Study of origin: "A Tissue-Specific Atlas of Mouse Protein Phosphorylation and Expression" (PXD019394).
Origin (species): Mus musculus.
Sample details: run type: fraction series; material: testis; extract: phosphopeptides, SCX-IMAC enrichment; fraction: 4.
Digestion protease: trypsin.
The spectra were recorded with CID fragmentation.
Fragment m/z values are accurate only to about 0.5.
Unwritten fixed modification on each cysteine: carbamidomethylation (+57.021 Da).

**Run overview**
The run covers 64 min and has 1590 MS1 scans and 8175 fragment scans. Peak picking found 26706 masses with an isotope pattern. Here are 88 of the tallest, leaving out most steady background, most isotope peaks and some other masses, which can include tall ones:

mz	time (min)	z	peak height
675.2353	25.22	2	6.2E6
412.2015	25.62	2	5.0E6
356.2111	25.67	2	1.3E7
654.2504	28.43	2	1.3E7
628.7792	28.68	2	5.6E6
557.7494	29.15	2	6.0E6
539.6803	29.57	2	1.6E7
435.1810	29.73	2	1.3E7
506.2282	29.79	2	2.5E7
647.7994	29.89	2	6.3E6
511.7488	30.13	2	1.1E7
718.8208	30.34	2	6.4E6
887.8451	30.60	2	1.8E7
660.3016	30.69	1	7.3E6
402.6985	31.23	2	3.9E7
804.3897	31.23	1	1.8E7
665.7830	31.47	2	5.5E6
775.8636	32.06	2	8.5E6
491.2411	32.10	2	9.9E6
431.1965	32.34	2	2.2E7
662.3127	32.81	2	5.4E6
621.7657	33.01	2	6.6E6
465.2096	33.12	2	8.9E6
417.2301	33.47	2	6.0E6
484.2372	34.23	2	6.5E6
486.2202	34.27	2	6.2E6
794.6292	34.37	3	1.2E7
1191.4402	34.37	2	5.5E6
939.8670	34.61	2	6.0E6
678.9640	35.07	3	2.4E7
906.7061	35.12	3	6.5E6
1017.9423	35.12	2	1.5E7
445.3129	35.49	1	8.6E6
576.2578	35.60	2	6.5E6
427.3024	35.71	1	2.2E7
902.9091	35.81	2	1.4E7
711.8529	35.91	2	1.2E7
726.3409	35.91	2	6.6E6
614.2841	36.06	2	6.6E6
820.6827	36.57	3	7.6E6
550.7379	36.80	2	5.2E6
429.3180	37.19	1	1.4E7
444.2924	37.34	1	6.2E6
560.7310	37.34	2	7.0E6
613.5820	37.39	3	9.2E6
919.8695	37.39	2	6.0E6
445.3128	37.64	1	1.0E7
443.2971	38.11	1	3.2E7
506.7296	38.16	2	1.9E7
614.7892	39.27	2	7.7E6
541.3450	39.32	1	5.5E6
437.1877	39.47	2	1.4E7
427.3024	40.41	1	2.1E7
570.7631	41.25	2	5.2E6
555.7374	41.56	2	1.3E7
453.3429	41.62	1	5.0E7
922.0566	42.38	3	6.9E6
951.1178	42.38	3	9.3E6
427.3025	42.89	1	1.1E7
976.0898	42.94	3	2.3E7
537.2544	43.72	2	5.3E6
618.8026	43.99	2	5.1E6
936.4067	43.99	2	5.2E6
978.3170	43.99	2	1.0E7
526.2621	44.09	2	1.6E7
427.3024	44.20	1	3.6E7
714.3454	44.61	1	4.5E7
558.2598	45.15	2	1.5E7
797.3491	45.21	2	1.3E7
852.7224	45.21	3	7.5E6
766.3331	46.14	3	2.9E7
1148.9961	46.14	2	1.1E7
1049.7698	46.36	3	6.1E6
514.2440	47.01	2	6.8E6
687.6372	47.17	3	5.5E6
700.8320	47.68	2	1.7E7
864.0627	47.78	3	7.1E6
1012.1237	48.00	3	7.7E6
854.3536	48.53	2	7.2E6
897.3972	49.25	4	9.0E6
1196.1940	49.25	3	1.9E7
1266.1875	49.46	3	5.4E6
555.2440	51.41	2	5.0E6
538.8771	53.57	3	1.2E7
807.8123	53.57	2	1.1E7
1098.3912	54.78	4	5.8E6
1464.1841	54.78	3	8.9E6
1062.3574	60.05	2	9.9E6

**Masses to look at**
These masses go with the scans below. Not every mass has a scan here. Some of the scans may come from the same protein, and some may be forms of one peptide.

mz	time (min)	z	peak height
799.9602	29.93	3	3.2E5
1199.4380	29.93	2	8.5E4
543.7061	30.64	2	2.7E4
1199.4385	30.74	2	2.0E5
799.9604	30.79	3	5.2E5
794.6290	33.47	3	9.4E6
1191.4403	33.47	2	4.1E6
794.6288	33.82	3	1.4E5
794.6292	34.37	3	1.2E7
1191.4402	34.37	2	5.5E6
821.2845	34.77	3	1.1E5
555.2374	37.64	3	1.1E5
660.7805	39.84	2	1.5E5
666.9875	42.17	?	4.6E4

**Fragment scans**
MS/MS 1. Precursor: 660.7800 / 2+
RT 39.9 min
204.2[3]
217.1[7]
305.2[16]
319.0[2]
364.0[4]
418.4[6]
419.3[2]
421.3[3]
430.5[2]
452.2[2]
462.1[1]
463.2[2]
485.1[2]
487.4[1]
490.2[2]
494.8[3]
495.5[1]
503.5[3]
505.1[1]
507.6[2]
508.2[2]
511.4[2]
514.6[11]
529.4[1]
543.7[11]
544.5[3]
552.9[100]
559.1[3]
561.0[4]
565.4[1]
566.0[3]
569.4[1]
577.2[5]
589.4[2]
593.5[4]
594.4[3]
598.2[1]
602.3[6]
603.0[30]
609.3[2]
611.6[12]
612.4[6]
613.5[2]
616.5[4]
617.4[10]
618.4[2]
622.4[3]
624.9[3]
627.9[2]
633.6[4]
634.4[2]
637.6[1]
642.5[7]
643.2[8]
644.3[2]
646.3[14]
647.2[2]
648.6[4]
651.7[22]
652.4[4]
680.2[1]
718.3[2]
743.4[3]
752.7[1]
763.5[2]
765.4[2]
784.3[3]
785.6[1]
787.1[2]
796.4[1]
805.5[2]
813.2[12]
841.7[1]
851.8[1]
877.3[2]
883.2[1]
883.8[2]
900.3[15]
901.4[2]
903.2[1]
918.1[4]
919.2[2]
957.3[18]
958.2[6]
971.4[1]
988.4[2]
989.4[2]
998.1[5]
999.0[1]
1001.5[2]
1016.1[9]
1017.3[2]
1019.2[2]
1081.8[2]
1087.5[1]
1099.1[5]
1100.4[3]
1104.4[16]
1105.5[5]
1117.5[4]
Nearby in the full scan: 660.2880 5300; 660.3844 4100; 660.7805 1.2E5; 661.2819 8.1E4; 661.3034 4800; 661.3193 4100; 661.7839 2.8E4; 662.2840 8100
Identified fragments:
| m/z | ion |
|---|---|
| 204.2 | y2 |
| 305.2 | y3 |
| 646.3 | y6 |
| 813.2 | y7 |
| 900.3 | y8 |
| 957.3 | y9 |
| 1104.4 | y10 |
| 552.9 | y10²⁺ |
| 617.4 | y11²⁺ |
| 217.1 | b2 |
| 364.0 | b3 |
| 508.2 | b5 |
| 1016.1 | b9 |
| 1117.5 | b10 |
| 543.7 | y10-H2O²⁺ |
| 490.2 | b5-H2O |
| 577.2 | b6-H3PO4 |
| 918.1 | b9-H3PO4 |
| 611.6 | precursor-H3PO4²⁺ |
| 651.7 | precursor-H2O²⁺ |
| 647.2 | y6 M+1 |
| 901.4 | y8 M+1 |
| 919.2 | b9-H3PO4 M+1 |
| 958.2 | y9 M+1 |
| 1017.3 | b9 M+1 |
| 1105.5 | y10 M+1 |
Potential peptides:
1. SEFGSS[Phospho]PMLTGK, probability 99%

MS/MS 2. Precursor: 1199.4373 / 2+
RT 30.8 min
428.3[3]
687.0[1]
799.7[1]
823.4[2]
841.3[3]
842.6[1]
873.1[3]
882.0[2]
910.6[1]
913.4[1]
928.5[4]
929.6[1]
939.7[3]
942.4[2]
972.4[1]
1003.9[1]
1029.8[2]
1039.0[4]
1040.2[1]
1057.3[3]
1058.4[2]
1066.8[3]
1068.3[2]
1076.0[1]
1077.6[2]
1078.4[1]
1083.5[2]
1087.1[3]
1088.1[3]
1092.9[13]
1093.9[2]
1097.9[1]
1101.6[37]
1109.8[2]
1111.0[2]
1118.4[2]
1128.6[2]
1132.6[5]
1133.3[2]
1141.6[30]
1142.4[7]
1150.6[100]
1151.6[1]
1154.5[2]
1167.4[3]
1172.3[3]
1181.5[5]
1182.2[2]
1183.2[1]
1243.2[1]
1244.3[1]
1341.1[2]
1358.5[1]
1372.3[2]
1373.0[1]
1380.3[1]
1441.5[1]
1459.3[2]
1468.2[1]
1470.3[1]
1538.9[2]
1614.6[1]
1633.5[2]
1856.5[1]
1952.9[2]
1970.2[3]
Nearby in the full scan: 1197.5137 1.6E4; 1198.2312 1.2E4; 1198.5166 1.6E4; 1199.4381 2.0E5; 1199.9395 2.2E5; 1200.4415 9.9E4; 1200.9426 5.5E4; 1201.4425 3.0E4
Identified fragments:
| m/z | ion |
|---|---|
| 428.3 | y4 |
| 841.3 | y9 |
| 1172.3 | y12 |
| 1633.5 | y16 |
| 1087.1 | y20²⁺ |
| 823.4 | y9-H2O |
| 1066.8 | y21-H3PO4²⁺ |
| 1243.2 | b11-H3PO4 |
| 1372.3 | b12-H3PO4 |
| 1459.3 | b13-H3PO4 |
| 1150.6 | precursor-H3PO4²⁺ |
| 1244.3 | b11-H3PO4 M+1 |
Potential peptides:
1. S[Phospho]GS[Phospho]EDEM[Oxidation]KDADESPGSGDAPLK, probability 99%

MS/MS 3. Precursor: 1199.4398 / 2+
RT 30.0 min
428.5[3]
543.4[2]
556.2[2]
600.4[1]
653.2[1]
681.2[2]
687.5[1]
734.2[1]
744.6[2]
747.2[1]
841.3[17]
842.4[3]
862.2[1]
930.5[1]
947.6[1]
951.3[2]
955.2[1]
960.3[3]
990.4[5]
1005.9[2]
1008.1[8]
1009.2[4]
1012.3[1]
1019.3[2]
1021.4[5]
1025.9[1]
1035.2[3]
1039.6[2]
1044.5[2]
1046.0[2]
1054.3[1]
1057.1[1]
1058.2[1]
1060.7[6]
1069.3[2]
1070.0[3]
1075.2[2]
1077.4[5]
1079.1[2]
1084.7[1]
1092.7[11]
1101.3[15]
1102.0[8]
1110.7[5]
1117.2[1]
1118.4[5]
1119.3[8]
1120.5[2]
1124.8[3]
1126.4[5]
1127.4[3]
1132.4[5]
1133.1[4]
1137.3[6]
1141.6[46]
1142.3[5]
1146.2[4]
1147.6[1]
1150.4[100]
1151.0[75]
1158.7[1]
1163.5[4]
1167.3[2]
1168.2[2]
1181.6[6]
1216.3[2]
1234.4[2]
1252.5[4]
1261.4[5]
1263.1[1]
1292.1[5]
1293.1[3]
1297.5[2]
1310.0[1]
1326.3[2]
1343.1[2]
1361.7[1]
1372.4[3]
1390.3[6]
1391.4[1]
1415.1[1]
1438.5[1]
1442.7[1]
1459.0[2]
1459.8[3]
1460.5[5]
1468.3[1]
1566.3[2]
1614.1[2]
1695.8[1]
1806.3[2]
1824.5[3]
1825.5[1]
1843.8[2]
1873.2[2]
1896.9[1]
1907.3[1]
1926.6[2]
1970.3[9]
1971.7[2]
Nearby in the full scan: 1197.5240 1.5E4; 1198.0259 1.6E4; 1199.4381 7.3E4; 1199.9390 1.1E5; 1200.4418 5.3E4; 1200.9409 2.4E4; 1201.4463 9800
Identified fragments:
| m/z | ion |
|---|---|
| 841.3 | y9 |
| 1008.1 | y10 |
| 1137.3 | y11 |
| 1252.5 | y12 |
| 960.3 | b8 |
| 1075.2 | b9 |
| 1146.2 | b10 |
| 1261.4 | b11 |
| 1390.3 | b12 |
| 1970.3 | b18 |
| 1119.3 | y11-H2O |
| 1824.5 | y17-H2O |
| 734.2 | b7-H3PO4 |
| 862.2 | b8-H3PO4 |
| 1163.5 | b11-H3PO4 |
| 1292.1 | b12-H3PO4 |
| 1372.4 | b12-H2O |
| 1077.4 | b21-H3PO4²⁺ |
| 1150.4 | precursor-H3PO4²⁺ |
| 842.4 | y9 M+1 |
| 1009.2 | y10 M+1 |
| 1120.5 | y11-H2O M+1 |
| 1293.1 | b12-H3PO4 M+1 |
| 1391.4 | b12 M+1 |
Potential peptides:
1. SGS[Phospho]EDEM[Oxidation]KDADES[Phospho]PGSGDAPLK, probability 75%
2. S[Phospho]GSEDEM[Oxidation]KDADES[Phospho]PGSGDAPLK, probability 20%
The doubt is over which residue is modified.

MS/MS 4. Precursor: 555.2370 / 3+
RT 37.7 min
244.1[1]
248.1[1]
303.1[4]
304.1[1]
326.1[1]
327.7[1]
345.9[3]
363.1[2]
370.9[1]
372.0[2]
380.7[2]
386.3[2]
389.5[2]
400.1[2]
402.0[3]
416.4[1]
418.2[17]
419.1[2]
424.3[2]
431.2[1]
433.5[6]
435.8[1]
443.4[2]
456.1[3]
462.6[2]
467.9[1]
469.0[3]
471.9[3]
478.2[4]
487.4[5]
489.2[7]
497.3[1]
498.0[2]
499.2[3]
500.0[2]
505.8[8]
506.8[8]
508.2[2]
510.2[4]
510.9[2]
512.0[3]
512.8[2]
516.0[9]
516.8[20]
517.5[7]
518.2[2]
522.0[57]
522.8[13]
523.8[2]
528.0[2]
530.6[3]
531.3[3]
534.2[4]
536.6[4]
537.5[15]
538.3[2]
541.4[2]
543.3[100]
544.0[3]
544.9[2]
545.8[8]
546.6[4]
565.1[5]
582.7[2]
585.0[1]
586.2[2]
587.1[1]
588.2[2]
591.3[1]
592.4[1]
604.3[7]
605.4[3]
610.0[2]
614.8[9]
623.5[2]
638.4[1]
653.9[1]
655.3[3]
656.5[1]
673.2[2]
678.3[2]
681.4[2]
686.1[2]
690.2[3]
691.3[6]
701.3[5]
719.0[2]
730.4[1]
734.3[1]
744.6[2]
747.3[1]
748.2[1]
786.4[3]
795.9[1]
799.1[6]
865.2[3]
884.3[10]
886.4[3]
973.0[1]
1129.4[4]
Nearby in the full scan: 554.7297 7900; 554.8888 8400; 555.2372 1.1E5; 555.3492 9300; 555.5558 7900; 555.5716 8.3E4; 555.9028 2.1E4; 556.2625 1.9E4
Identified fragments:
| m/z | ion |
|---|---|
| 418.2 | y3 |
| 517.5 | y4 |
| 604.3 | y5 |
| 691.3 | y6 |
| 686.1 | b7 |
| 886.4 | b9 |
| 489.2 | b6-H3PO4 |
| 588.2 | b7-H3PO4 |
| 701.3 | b8-H3PO4 |
| 1129.4 | b12-H2O |
| 614.8 | b13-H2O²⁺ |
| 419.1 | y3 M+1 |
| 605.4 | y5 M+1 |
Potential peptides:
1. S[Phospho]GSGMSVISSSSVDQR, probability 50%
2. SGS[Phospho]GMSVISSSSVDQR, probability 40%
3. SGSGMS[Phospho]VISSSSVDQR, probability 10%
The doubt is over which residue is modified.

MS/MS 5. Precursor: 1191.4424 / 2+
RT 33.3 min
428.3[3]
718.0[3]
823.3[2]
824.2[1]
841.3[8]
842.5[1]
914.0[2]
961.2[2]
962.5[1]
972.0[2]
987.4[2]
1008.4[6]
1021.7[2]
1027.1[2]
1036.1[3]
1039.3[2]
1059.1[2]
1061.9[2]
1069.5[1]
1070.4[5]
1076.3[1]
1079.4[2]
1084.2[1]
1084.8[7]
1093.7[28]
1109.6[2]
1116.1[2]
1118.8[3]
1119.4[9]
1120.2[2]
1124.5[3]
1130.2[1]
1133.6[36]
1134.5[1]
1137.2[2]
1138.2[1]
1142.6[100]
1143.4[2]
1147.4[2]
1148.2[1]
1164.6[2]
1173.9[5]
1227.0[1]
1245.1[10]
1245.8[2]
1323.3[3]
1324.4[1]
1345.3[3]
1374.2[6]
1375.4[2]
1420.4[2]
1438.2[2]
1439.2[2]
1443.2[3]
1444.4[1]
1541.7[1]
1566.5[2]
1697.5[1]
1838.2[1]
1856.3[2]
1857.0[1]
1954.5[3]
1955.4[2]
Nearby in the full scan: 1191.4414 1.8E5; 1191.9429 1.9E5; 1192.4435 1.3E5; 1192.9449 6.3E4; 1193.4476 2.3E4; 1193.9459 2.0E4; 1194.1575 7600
Identified fragments:
| m/z | ion |
|---|---|
| 428.3 | y4 |
| 841.3 | y9 |
| 1008.4 | y10 |
| 1323.3 | y13 |
| 1438.2 | y14 |
| 1036.1 | y19²⁺ |
| 1245.1 | b11 |
| 1374.2 | b12 |
| 1954.5 | b18 |
| 823.3 | y9-H2O |
| 1039.3 | y11-H3PO4 |
| 1070.4 | y20-H3PO4²⁺ |
| 718.0 | b7-H3PO4 |
| 961.2 | b9-H3PO4 |
| 1147.4 | b11-H3PO4 |
| 1443.2 | b13-H3PO4 |
| 1119.4 | y20²⁺ or y11-H2O |
| 1142.6 | precursor-H3PO4²⁺ |
| 842.5 | y9 M+1 |
| 1324.4 | y13 M+1 |
| 1375.4 | b12 M+1 |
| 1439.2 | y14 M+1 |
| 1444.4 | b13-H3PO4 M+1 |
| 1955.4 | b18 M+1 |
Potential peptides:
1. SGS[Phospho]EDEMKDADES[Phospho]PGSGDAPLK, probability 80%
2. S[Phospho]GSEDEMKDADES[Phospho]PGSGDAPLK, probability 15%
The doubt is over which residue is modified.

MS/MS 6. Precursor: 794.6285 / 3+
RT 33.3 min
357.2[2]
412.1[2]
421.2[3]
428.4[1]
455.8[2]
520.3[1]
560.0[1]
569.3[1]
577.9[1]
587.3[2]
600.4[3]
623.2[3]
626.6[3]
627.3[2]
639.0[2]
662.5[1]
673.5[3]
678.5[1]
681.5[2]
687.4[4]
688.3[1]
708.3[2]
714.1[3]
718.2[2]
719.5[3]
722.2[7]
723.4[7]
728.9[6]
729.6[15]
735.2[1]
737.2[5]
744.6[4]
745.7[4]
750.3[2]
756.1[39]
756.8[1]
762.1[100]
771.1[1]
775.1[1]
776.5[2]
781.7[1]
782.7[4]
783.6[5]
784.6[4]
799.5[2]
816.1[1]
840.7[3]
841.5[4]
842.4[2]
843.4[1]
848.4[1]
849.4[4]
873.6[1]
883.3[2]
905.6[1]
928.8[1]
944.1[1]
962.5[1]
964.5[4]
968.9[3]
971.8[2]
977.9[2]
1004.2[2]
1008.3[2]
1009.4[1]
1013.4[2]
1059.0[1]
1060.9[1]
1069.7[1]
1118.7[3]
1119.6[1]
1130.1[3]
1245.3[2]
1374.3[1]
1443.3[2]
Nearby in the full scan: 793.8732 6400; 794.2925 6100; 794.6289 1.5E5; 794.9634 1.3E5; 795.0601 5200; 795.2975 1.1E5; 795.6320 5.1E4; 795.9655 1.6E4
Identified fragments:
| m/z | ion |
|---|---|
| 600.4 | y6 |
| 687.4 | y7 |
| 841.5 | y9 |
| 421.2 | y9²⁺ |
| 849.4 | y16²⁺ |
| 623.2 | b11²⁺ |
| 1118.7 | b21²⁺ |
| 455.8 | y10-H3PO4²⁺ |
| 722.2 | b13-H3PO4²⁺ |
| 968.9 | b18-H2O²⁺ |
| 964.5 | b19-H3PO4²⁺ |
| 762.1 | precursor-H3PO4³⁺ |
| 688.3 | y7 M+1 |
| 842.4 | y9 M+1 |
Potential peptides:
1. SGS[Phospho]EDEMKDADES[Phospho]PGSGDAPLK, probability 70%
2. S[Phospho]GSEDEMKDADES[Phospho]PGSGDAPLK, probability 30%
The doubt is over which residue is modified.

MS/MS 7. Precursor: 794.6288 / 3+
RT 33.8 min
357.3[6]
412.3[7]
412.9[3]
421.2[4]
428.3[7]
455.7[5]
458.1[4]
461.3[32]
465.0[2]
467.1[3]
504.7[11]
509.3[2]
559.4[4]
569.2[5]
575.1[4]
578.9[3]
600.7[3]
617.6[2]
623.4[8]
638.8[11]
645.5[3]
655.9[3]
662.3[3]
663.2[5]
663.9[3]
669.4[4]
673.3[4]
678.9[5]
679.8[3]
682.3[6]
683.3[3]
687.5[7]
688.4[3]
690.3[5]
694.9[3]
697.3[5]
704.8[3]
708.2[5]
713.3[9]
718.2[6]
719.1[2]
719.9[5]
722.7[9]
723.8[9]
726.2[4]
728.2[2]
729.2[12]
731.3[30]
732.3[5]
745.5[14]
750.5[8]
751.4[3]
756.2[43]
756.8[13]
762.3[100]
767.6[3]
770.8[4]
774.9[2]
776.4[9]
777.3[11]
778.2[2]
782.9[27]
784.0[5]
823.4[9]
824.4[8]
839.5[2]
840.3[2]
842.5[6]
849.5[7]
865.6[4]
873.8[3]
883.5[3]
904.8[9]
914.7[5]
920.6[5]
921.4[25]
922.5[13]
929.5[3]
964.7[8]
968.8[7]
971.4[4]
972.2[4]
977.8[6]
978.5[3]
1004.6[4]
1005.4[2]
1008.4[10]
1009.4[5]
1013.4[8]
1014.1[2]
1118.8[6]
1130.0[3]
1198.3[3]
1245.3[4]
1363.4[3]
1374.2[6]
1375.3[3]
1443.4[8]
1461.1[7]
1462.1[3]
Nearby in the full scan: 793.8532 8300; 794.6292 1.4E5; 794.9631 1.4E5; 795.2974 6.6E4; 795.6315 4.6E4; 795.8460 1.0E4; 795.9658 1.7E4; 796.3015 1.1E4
Identified fragments:
| m/z | ion |
|---|---|
| 357.3 | y3 |
| 428.3 | y4 |
| 921.4 | y9 |
| 461.3 | y9²⁺ |
| 1008.4 | y10 |
| 504.7 | y10²⁺ |
| 662.3 | y13²⁺ |
| 849.5 | y16²⁺ |
| 971.4 | y18²⁺ |
| 1245.3 | b11 |
| 731.3 | b13²⁺ |
| 669.4 | y7-H3PO4 |
| 823.4 | y9-H3PO4 |
| 904.8 | y17-H2O²⁺ |
| 458.1 | b5-H3PO4 |
| 718.2 | b7-H3PO4 |
| 638.8 | b12-H3PO4²⁺ |
| 1363.4 | b13-H3PO4 |
| 682.3 | b13-H3PO4²⁺ |
| 964.7 | b19-H3PO4²⁺ |
| 722.7 | b13-NH3²⁺ or b13-H2O²⁺ |
| 762.3 | precursor-H3PO4³⁺ |
| 719.1 | b7-H3PO4 M+1 |
| 922.5 | y9 M+1 |
| 1009.4 | y10 M+1 |
Potential peptides:
1. S[Phospho]GSEDEMKDADESPGS[Phospho]GDAPLK, probability 50%
2. SGS[Phospho]EDEMKDADESPGS[Phospho]GDAPLK, probability 50%
The doubt is over which residue is modified.

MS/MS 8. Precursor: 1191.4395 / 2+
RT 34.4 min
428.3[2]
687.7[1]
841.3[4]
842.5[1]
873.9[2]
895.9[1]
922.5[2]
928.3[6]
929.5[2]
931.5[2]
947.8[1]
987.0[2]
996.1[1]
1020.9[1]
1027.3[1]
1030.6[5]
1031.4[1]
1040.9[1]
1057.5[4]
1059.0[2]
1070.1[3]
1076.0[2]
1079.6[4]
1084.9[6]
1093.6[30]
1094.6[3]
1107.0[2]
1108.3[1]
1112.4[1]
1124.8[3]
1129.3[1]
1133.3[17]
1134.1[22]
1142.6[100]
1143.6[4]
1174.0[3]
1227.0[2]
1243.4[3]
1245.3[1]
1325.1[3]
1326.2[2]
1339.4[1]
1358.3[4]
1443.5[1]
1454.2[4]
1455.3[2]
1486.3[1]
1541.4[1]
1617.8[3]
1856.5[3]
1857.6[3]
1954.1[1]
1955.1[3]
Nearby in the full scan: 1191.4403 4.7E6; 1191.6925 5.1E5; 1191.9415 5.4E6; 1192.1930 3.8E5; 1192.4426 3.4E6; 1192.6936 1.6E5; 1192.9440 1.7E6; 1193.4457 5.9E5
Relative to scan 2, the neutral mass is about 16.00 Da lighter. Shared peaks include scan 2's y4 and y9. Moved by the same mass, divided by the ion's charge: scan 2's y16 to 1617.8, y20²⁺ to 1079.6.
Identified fragments:
| m/z | ion |
|---|---|
| 428.3 | y4 |
| 841.3 | y9 |
| 928.3 | y10 |
| 1057.5 | y11 |
| 1243.4 | y13 |
| 1358.3 | y14 |
| 1617.8 | y16 |
| 1079.6 | y20²⁺ |
| 1325.1 | b11 |
| 1454.2 | b12 |
| 922.5 | y18-H2O²⁺ |
| 1030.6 | y20-H3PO4²⁺ |
| 1227.0 | b11-H3PO4 |
| 1856.5 | b18-H3PO4 |
| 1142.6 | precursor-H3PO4²⁺ |
| 1326.2 | b11 M+1 |
| 1455.3 | b12 M+1 |
| 1857.6 | b18-H3PO4 M+1 |
Potential peptides:
1. S[Phospho]GS[Phospho]EDEMKDADESPGSGDAPLK, probability 99%

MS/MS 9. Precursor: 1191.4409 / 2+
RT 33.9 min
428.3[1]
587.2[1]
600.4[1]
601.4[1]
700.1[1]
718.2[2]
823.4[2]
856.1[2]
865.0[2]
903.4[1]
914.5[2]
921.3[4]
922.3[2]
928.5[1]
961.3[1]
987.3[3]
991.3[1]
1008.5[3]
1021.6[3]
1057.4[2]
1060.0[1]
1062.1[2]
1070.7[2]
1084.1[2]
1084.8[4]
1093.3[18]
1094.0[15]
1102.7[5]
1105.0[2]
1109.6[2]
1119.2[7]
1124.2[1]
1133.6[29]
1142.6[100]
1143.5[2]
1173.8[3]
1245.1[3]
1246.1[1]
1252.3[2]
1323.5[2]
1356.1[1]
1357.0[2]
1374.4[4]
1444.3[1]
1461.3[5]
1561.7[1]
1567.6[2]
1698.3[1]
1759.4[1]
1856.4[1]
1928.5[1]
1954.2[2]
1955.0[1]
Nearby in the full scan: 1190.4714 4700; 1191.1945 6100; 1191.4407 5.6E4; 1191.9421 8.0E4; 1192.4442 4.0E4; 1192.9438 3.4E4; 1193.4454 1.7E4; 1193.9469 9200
Identified fragments:
| m/z | ion |
|---|---|
| 921.3 | y9 |
| 1008.5 | y10 |
| 1245.1 | b11 |
| 1374.4 | b12 |
| 1461.3 | b13 |
| 987.3 | y19-H3PO4²⁺ |
| 587.2 | b6-H3PO4 |
| 718.2 | b7-H3PO4 |
| 961.3 | b9-H3PO4 |
| 1142.6 | precursor-H3PO4²⁺ |
| 1246.1 | b11 M+1 |
Potential peptides:
1. SGS[Phospho]EDEMKDADESPGS[Phospho]GDAPLK, probability 75%
2. S[Phospho]GSEDEMKDADESPGS[Phospho]GDAPLK, probability 20%
The doubt is over which residue is modified.

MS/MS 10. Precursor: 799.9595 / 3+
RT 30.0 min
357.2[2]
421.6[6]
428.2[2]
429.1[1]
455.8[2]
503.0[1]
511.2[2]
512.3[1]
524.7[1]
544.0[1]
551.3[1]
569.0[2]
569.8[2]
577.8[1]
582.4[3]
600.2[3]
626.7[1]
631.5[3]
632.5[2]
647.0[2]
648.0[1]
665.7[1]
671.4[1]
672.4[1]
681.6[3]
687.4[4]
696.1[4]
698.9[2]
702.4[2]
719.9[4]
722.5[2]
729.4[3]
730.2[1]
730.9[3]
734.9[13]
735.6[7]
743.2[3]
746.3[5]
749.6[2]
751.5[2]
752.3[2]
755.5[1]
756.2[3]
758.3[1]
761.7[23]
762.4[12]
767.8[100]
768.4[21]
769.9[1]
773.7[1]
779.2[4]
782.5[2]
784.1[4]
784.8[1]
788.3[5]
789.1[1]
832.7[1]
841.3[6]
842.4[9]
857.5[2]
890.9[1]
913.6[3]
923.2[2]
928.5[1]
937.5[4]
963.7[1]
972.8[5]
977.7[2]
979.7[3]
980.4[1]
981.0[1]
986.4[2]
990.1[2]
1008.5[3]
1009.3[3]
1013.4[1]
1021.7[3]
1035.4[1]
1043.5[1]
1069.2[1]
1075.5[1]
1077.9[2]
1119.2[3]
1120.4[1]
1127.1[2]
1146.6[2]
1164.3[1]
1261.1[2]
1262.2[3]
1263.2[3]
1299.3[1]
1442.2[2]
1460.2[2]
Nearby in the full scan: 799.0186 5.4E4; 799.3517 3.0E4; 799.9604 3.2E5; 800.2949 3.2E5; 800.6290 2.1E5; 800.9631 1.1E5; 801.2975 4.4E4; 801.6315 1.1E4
Identified fragments:
| m/z | ion |
|---|---|
| 600.2 | y6 |
| 687.4 | y7 |
| 841.3 | y9 |
| 1008.5 | y10 |
| 719.9 | y14²⁺ |
| 784.1 | y15²⁺ |
| 734.9 | y15-H3PO4²⁺ |
| 972.8 | b19-H3PO4²⁺ |
| 767.8 | precursor-H3PO4³⁺ |
Potential peptides:
1. S[Phospho]GSEDEM[Oxidation]KDADES[Phospho]PGSGDAPLK, probability 55%
2. SGS[Phospho]EDEM[Oxidation]KDADES[Phospho]PGSGDAPLK, probability 45%
The doubt is over which residue is modified.

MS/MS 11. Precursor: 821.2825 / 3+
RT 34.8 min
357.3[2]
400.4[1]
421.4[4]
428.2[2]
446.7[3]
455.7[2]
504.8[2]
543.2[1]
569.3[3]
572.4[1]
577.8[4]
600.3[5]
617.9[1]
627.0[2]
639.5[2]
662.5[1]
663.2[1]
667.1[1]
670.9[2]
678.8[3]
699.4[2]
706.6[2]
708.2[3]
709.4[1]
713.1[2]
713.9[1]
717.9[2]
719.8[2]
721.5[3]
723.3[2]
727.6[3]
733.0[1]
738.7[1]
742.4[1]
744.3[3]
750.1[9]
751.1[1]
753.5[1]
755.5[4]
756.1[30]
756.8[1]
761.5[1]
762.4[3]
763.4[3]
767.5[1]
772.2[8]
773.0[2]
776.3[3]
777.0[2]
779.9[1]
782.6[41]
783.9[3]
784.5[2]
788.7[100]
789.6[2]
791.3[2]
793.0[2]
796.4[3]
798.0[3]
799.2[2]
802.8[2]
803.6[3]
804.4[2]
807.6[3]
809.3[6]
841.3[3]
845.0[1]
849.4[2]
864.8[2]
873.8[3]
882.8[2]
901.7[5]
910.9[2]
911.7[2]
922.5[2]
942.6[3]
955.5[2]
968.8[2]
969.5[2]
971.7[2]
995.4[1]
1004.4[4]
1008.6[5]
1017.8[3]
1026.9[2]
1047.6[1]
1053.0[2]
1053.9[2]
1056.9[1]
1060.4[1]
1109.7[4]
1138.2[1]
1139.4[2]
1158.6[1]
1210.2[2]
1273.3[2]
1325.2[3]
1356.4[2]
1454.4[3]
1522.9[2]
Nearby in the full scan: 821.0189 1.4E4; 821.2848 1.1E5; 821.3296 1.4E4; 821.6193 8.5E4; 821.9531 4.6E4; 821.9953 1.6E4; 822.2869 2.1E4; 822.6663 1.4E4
Against scan 8, this peptide measures about 79.96 Da heavier. Shared peaks include that scan's b11, b12 and y9. Shifted by that mass: that scan's y10 to 1008.6.
Identified fragments:
| m/z | ion |
|---|---|
| 600.3 | y6 |
| 744.3 | y8 |
| 841.3 | y9 |
| 421.4 | y9²⁺ |
| 1008.6 | y10 |
| 569.3 | y11²⁺ |
| 849.4 | y16²⁺ |
| 1210.2 | b10 |
| 1325.2 | b11 |
| 1454.4 | b12 |
| 1017.8 | b18²⁺ |
| 577.8 | y12-H3PO4²⁺ |
| 678.8 | b12-H3PO4²⁺ |
| 762.4 | b13-H3PO4²⁺ |
| 882.8 | b16-H3PO4²⁺ |
| 1004.4 | b19-H3PO4²⁺ |
| 1109.7 | b21-H3PO4²⁺ |
| 788.7 | precursor-H3PO4³⁺ |
Potential peptides:
1. S[Phospho]GS[Phospho]EDEMKDADES[Phospho]PGSGDAPLK, probability 85%

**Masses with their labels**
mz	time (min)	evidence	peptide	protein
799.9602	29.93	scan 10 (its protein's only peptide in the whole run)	S[Phospho]GSEDEM[Oxidation]KDADES[Phospho]PGSGDAPLK (site uncertain)	Clgn (rests on one peptide)
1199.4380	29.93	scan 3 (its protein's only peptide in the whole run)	SGS[Phospho]EDEM[Oxidation]KDADES[Phospho]PGSGDAPLK (site uncertain)	Clgn (rests on one peptide)
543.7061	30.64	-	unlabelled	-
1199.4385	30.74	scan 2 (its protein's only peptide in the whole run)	S[Phospho]GS[Phospho]EDEM[Oxidation]KDADESPGSGDAPLK	Clgn (rests on one peptide)
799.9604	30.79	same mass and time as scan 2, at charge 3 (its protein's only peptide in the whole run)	S[Phospho]GS[Phospho]EDEM[Oxidation]KDADESPGSGDAPLK	Clgn (rests on one peptide)
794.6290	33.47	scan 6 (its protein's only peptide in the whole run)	SGS[Phospho]EDEMKDADES[Phospho]PGSGDAPLK (site uncertain)	Clgn (rests on one peptide)
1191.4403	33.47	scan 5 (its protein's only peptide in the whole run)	SGS[Phospho]EDEMKDADES[Phospho]PGSGDAPLK (site uncertain)	Clgn (rests on one peptide)
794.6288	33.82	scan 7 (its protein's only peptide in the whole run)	S[Phospho]GSEDEMKDADESPGS[Phospho]GDAPLK (site uncertain)	Clgn (rests on one peptide)
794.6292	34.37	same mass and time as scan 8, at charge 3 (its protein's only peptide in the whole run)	S[Phospho]GS[Phospho]EDEMKDADESPGSGDAPLK	Clgn (rests on one peptide)
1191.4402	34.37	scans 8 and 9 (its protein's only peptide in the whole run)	S[Phospho]GS[Phospho]EDEMKDADESPGSGDAPLK	Clgn (rests on one peptide)
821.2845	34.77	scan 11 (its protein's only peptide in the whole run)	S[Phospho]GS[Phospho]EDEMKDADES[Phospho]PGSGDAPLK	Clgn (rests on one peptide)
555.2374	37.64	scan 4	S[Phospho]GSGMSVISSSSVDQR (site uncertain)	Itsn1
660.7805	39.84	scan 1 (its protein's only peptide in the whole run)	SEFGSS[Phospho]PMLTGK	Btbd18 (rests on one peptide)
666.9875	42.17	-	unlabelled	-